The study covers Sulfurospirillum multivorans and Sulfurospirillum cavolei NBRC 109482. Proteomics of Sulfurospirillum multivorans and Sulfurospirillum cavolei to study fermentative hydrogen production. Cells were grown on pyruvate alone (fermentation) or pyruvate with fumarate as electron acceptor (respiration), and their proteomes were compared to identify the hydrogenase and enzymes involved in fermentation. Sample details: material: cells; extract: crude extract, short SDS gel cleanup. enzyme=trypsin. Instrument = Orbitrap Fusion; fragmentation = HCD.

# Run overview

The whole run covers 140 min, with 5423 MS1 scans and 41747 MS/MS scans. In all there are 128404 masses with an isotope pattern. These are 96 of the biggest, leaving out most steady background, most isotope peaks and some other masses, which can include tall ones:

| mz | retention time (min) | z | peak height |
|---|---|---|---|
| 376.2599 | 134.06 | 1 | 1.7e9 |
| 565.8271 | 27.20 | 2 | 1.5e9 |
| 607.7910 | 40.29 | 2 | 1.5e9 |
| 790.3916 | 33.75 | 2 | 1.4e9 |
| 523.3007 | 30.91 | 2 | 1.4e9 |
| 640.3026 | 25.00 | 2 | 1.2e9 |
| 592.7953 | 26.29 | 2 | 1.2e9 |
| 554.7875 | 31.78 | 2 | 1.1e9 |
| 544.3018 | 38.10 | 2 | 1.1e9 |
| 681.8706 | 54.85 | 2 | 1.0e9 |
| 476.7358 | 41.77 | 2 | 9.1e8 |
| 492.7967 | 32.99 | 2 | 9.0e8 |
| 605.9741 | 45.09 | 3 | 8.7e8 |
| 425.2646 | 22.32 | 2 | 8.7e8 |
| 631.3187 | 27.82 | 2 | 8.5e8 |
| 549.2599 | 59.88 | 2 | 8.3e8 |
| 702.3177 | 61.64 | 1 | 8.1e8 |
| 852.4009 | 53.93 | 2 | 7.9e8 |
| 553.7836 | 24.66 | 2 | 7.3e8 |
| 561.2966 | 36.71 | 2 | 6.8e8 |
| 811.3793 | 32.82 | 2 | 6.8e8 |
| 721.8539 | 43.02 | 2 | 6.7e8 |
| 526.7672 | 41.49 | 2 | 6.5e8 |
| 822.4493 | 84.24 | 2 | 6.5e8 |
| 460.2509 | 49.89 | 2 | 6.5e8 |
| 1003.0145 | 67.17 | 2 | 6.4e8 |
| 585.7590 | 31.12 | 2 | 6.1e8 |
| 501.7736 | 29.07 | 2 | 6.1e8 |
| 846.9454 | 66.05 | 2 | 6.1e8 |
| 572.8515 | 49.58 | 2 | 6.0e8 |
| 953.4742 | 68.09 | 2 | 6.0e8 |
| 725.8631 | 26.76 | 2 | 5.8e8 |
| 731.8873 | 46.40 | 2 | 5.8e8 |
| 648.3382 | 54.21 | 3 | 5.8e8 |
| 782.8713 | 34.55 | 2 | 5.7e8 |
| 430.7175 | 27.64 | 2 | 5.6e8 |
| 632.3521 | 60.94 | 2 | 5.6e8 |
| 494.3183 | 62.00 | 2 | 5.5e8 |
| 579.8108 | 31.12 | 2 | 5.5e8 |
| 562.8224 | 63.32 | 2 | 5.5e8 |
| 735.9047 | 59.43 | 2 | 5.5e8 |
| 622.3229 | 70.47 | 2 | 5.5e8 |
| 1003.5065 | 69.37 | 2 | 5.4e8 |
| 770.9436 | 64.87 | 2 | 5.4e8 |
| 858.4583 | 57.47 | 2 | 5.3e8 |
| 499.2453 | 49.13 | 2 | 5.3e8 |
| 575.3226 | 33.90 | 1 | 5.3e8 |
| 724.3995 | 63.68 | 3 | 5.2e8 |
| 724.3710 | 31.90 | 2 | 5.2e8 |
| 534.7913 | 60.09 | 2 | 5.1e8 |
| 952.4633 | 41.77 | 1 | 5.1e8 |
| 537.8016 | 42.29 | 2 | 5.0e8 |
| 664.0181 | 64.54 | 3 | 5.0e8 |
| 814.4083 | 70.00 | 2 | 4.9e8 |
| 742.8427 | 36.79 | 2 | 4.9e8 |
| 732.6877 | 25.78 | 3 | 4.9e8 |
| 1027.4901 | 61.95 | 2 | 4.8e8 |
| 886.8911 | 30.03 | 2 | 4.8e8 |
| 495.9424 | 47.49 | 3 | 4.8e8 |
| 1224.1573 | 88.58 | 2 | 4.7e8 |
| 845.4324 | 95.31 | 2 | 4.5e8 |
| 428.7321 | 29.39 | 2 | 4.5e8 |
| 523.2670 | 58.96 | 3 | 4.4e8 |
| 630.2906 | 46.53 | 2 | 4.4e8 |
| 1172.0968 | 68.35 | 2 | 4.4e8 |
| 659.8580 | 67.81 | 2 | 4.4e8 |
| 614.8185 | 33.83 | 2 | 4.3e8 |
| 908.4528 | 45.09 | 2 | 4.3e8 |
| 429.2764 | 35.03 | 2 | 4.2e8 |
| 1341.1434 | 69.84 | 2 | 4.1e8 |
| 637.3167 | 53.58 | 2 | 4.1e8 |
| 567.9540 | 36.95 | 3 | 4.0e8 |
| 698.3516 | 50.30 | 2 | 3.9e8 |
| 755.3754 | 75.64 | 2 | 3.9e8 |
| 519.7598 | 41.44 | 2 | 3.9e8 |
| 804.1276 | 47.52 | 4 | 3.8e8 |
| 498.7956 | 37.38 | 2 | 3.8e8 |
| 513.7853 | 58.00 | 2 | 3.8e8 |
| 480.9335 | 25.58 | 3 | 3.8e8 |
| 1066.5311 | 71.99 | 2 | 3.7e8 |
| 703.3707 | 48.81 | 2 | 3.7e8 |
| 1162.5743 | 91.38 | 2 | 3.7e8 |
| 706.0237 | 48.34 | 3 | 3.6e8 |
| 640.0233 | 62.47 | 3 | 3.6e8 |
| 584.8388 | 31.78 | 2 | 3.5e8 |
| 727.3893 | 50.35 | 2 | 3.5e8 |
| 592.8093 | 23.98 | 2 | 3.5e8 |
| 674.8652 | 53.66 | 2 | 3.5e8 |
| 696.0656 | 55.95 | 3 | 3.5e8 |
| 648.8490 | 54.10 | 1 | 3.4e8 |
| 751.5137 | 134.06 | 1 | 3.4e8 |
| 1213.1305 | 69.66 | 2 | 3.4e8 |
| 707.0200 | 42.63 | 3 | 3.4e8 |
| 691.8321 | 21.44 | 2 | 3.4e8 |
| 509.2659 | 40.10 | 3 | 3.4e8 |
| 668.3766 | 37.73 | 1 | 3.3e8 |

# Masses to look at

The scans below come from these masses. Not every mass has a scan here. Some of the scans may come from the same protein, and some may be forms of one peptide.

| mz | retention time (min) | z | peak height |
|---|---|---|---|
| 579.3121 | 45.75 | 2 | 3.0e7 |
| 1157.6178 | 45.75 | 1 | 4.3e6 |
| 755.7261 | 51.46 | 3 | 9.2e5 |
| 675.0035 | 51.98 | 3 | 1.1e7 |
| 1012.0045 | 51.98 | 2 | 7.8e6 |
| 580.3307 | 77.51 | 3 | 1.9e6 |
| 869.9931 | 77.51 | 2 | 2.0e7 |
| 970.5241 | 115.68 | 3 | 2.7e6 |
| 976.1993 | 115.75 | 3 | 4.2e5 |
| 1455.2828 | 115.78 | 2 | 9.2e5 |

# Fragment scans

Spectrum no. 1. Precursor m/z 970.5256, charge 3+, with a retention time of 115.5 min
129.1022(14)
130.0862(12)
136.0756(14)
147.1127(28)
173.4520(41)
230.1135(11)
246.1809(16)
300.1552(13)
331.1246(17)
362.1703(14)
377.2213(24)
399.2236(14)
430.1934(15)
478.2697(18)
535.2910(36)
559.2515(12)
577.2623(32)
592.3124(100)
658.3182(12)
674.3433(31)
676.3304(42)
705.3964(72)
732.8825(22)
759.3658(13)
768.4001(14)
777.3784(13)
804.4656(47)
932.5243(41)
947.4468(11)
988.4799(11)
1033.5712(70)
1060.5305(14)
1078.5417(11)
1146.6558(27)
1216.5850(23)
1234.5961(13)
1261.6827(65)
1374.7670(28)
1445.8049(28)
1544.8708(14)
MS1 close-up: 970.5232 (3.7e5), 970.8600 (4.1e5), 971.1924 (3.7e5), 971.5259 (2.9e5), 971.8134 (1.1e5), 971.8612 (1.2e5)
Fragment assignments:
147.11 y1 +K
246.18 y2 +V
377.22 y3 +M
478.27 y4 +T
535.29 y5 +G
592.31 y6 +G
705.40 y7 +I
804.47 y8 +V
932.52 y9 +Q
1033.57 y10 +T
1146.66 y11 +L
1261.68 y12 +D
1374.77 y13 +L
1445.80 y14 +A
1544.87 y15 +V
430.19 b4
577.26 b5 +F
676.33 b6 +V
777.38 b7 +T
1078.54 b10 +STL
129.10 y1-H2O
130.09 y1-NH3
559.25 b5-H2O
658.32 b6-H2O
759.37 b7-H2O
947.45 b9-H2O
1060.53 b10-H2O
1234.60 b12-H2O
230.11 TQ internal
300.16 ALD internal
331.12 SQD internal
362.17 DFV internal
399.22 VALD internal
Candidates, best first:
1) VSQDFVTSTLSSIVALDLTQVIGGTMVK (0.99)
Source protein: Glyceraldehyde-3-phosphate dehydrogenase (gapA, A0AA86AL51)

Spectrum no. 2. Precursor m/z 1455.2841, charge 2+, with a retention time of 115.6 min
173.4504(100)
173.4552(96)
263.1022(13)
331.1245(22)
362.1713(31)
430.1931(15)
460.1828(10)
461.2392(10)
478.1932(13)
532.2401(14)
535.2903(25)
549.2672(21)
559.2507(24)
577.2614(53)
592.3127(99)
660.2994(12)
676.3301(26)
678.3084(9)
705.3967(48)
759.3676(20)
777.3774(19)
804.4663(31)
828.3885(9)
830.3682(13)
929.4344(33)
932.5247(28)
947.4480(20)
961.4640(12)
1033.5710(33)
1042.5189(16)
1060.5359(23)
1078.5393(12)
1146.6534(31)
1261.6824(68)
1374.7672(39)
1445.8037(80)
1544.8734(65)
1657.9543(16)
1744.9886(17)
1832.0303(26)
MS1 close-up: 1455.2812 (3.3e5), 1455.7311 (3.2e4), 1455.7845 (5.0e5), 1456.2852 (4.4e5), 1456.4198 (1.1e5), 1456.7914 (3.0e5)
Same neutral mass as scan 1, at another charge and at about the same time. Recurring here: scan 1's y8, y9, y10, y11, y12, y13, y14 and y15.
Fragment assignments:
535.29 y5
592.31 y6 +G
705.40 y7 +I
804.47 y8 +V
932.52 y9 +Q
1033.57 y10 +T
1146.65 y11 +L
1261.68 y12 +D
1374.77 y13 +L
1445.80 y14 +A
1544.87 y15 +V
1657.95 y16 +I
1744.99 y17 +S
1832.03 y18 +S
430.19 b4
577.26 b5 +F
676.33 b6 +V
777.38 b7 +T
1078.54 b10 +STL
461.24 y4-NH3
559.25 b5-H2O
759.37 b7-H2O
947.45 b9-H2O
1060.54 b10-H2O
549.27 a5
263.10 DF internal
331.12 SQD internal
362.17 DFV internal
478.19 SQDF internal
Candidates, best first:
1) VSQDFVTSTLSSIVALDLTQVIGGTMVK (0.99)
Source protein: Glyceraldehyde-3-phosphate dehydrogenase (gapA, A0AA86AL51)

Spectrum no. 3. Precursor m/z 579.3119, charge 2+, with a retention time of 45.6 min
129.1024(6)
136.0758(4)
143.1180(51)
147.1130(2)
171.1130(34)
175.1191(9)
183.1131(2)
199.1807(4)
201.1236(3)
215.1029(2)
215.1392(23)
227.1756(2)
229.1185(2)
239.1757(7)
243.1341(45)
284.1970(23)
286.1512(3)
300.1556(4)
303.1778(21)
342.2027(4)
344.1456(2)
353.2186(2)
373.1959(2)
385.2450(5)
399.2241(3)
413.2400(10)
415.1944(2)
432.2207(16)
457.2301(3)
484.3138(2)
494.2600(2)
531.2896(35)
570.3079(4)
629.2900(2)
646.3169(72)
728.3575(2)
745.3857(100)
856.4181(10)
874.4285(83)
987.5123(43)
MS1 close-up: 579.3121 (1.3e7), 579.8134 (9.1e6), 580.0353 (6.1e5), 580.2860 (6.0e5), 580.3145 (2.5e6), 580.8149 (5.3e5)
Fragment assignments:
175.12 y1 +R
303.18 y2 +Q
432.22 y3 +E
531.29 y4 +V
646.32 y5 +D
745.39 y6 +V
373.20 y6 2+
874.43 y7 +E
987.51 y8 +L
494.26 y8 2+
171.11 b2 +GI
284.20 b3 +L
413.24 b4 +E
286.15 y2-NH3
415.19 y3-NH3
629.29 y5-NH3
728.36 y6-NH3
856.42 y7-H2O
143.12 a2
385.25 a4
570.31 precursor-H2O 2+
199.18 IL-CO internal
201.12 EV-CO internal
215.10 VD internal
215.14 LE-CO internal
227.18 IL internal
229.12 EV internal
243.13 LE internal
342.20 LEV internal
344.15 EVD internal
457.23 LEVD internal
Candidates, best first:
1) GILEVDVEQR (0.99)
Source protein: Glyceraldehyde-3-phosphate dehydrogenase (gapA, A0AA86AL51)

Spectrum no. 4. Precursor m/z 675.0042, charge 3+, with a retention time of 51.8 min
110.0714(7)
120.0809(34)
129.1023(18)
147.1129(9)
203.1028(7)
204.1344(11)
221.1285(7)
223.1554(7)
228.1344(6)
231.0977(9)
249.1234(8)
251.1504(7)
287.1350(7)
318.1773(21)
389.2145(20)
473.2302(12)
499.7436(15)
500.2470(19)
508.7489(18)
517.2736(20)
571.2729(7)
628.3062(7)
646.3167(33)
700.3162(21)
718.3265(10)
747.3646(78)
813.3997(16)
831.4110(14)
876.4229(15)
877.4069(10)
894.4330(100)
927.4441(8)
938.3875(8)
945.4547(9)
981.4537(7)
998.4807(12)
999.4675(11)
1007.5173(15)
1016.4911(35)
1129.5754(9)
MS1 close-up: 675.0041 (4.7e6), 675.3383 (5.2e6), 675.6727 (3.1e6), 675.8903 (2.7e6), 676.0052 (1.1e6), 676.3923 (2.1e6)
Fragment assignments:
147.11 y1 +K
204.13 y2 +G
318.18 y3 +N
389.21 y4 +A
517.27 y5 +Q
646.32 y6 +E
747.36 y7 +T
894.43 y8 +F
1007.52 y9 +L
231.10 b2 +ET
718.33 b6
831.41 b7 +I
945.45 b8 +N
473.23 b8 2+
1016.49 b9 +A
508.75 b9 2+
1129.58 b10 +L
129.10 y1-H2O
500.25 y5-NH3
628.31 y6-H2O
876.42 y8-H2O
877.41 y8-NH3
571.27 b5-H2O
700.32 b6-H2O
813.40 b7-H2O
927.44 b8-H2O
998.48 b9-H2O
999.47 b9-NH3
499.74 b9-H2O 2+
203.10 a2
221.13 FT-CO internal
228.13 IN internal
249.12 FT internal
120.08 imm(F)
Candidates, best first:
1) ETTKEEINALFTEQANGK (0.99)
Source protein: Glyceraldehyde-3-phosphate dehydrogenase (gapA, A0AA86AL51)

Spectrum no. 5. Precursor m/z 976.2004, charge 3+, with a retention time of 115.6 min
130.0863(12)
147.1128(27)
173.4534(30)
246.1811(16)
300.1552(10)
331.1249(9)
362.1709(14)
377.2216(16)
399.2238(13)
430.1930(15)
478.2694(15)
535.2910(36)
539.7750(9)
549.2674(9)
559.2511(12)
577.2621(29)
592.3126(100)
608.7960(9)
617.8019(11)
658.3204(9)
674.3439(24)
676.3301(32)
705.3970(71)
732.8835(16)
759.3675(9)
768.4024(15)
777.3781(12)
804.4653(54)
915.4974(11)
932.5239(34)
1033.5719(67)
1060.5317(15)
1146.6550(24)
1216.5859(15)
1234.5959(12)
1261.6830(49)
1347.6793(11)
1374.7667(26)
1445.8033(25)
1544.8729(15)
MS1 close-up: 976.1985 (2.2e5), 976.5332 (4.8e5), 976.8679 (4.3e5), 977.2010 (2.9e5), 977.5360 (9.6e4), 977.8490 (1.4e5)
Fragment assignments:
147.11 y1 +K
246.18 y2 +V
430.19 b4
577.26 b5 +F
676.33 b6 +V
777.38 b7 +T
130.09 y1-NH3
915.50 y18-H2O 2+
559.25 b5-H2O
658.32 b6-H2O
759.37 b7-H2O
1060.53 b10-H2O
1234.60 b12-H2O
1347.68 b13-H2O
549.27 a5
300.16 ALD internal
331.12 SQD internal
362.17 DFV internal
399.22 VALD internal
Candidates, best first:
1) VSQDFVTSTLSSIVALDLTQVIGGTM(ox)VK selected as M+1 (0.60)
2) something else (0.40)
Source protein: Glyceraldehyde-3-phosphate dehydrogenase (gapA, A0AA86AL51), if the peptide is right

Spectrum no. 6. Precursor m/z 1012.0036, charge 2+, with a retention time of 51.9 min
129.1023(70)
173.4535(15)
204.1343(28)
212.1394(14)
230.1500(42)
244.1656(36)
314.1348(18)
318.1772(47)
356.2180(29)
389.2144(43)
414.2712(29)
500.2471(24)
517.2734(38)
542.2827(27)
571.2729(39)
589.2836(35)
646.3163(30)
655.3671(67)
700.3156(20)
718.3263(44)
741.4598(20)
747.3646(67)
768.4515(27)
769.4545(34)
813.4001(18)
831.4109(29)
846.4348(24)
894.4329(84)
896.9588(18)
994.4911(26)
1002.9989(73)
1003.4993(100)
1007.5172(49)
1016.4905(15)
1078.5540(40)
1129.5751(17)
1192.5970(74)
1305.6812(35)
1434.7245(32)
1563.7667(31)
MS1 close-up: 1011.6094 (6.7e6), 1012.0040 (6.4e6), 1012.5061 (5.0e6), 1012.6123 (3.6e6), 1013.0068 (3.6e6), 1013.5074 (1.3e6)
The same neutral mass as scan 4, in a different charge state and at about the same time. Shared peaks include scan 4's y2, y3, y4, y5, y6, y7, y8 and y9.
Fragment assignments:
204.13 y2 +GK
318.18 y3 +N
389.21 y4 +A
517.27 y5 +Q
646.32 y6 +E
747.36 y7 +T
894.43 y8 +F
1007.52 y9 +L
1078.55 y10 +A
1192.60 y11 +N
1305.68 y12 +I
1434.72 y13 +E
1563.77 y14 +E
846.43 y15 2+ +K
896.96 y16 2+ +T
589.28 b5
718.33 b6 +E
831.41 b7 +I
1016.49 b9 +NA
1129.58 b10 +L
129.10 y1-H2O
500.25 y5-NH3
314.13 b3-H2O
571.27 b5-H2O
700.32 b6-H2O
813.40 b7-H2O
1003.00 precursor-H2O 2+
1003.50 precursor-NH3 2+
212.14 TK-H2O internal
230.15 TK internal
Candidates, best first:
1) ETTKEEINALFTEQANGK (0.99)
Source protein: Glyceraldehyde-3-phosphate dehydrogenase (gapA, A0AA86AL51)

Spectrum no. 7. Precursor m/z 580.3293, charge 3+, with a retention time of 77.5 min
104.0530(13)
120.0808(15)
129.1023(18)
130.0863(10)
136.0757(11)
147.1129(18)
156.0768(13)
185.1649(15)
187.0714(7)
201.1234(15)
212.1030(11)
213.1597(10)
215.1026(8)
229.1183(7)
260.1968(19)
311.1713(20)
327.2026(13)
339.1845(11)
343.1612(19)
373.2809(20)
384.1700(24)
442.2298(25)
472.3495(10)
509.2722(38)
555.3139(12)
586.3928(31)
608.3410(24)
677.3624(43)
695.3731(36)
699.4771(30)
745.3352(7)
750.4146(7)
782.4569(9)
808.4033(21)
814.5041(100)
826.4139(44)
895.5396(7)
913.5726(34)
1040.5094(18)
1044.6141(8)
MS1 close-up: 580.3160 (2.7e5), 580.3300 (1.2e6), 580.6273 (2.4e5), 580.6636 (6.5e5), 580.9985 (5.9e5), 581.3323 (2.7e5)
Fragment assignments:
147.11 y1 +K
260.20 y2 +L
373.28 y3 +L
472.35 y4 +V
586.39 y5 +N
699.48 y6 +L
814.50 y7 +D
913.57 y8 +V
1044.61 y9 +M
509.27 b5
608.34 b6 +V
695.37 b7 +S
826.41 b8 +M
1040.51 b10 +VD
129.10 y1-H2O
130.09 y1-NH3
677.36 b7-H2O
808.40 b8-H2O
185.16 VL-CO internal
201.12 DL-CO internal
212.10 PN internal
213.16 VL internal
215.10 VD internal
229.12 DL internal
311.17 PNV internal
327.20 LNV internal
343.16 DLN internal
442.23 VDLN internal
104.05 imm(M)
Candidates, best first:
1) VPTPNVSMVDLNVLLK (0.95)
2) PVTPNVSMVDLNVLLK (0.05)
Source protein: Glyceraldehyde-3-phosphate dehydrogenase (gapA, A0AA86AL51)

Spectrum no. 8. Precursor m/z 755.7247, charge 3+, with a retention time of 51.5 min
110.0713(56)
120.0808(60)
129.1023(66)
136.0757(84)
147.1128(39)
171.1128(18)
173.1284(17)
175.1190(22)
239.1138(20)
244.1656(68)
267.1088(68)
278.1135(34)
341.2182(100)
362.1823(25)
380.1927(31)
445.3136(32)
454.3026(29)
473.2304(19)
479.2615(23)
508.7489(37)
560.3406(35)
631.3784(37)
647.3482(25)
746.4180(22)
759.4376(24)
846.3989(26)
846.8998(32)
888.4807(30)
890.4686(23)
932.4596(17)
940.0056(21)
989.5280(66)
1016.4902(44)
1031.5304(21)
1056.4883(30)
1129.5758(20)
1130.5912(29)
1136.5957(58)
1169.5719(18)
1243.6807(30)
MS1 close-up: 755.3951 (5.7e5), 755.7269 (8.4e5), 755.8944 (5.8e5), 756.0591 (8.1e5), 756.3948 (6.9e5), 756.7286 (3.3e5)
Relative to scan 6, this peptide measures about 242.16 Da heavier. The peaks in common include that scan's b9 and b10. Shifted by that mass: scan 6's y3 to 560.34 (y5 here), y4 to 631.38 (y6 here), y5 to 759.44 (y7 here), y6 to 888.48 (y8 here), y7 to 989.53 (y9 here).
Fragment assignments:
147.11 y1 +K
445.31 y4 +GKL
560.34 y5 +N(deam)
631.38 y6 +A
759.44 y7 +Q
888.48 y8 +E
989.53 y9 +T
1136.60 y10 +F
473.23 b8 2+
1016.49 b9 +A
508.75 b9 2+
1129.58 b10 +L
129.10 y1-H2O
120.08 imm(F)
Candidates, best first:
1) ETTKEEINALFTEQAN(deam)GKLK (0.98)
Source protein: Glyceraldehyde-3-phosphate dehydrogenase (gapA, A0AA86AL51)

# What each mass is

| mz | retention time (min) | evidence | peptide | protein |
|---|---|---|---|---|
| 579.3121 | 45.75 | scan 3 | GILEVDVEQR | gapA |
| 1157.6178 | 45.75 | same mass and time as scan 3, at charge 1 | GILEVDVEQR | gapA |
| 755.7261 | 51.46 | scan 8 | ETTKEEINALFTEQAN(deam)GKLK | gapA |
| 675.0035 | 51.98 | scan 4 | ETTKEEINALFTEQANGK | gapA |
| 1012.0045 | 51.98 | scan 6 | ETTKEEINALFTEQANGK | gapA |
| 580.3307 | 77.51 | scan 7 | VPTPNVSMVDLNVLLK | gapA |
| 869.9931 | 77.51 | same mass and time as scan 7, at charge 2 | VPTPNVSMVDLNVLLK | gapA |
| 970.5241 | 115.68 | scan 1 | VSQDFVTSTLSSIVALDLTQVIGGTMVK | gapA |
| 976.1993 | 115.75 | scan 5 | VSQDFVTSTLSSIVALDLTQVIGGTM(ox)VK selected as M+1 (uncertain) | gapA, if the peptide is right |
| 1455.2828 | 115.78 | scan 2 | VSQDFVTSTLSSIVALDLTQVIGGTMVK | gapA |

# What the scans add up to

- Scans 1, 2, 3, 4, 6, 7 and 8: 5 peptides of Glyceraldehyde-3-phosphate dehydrogenase (gapA, A0AA86AL51). These scans cover residues 234-249 and 251-308 of its 332 residues. Scan 5 may belong here too.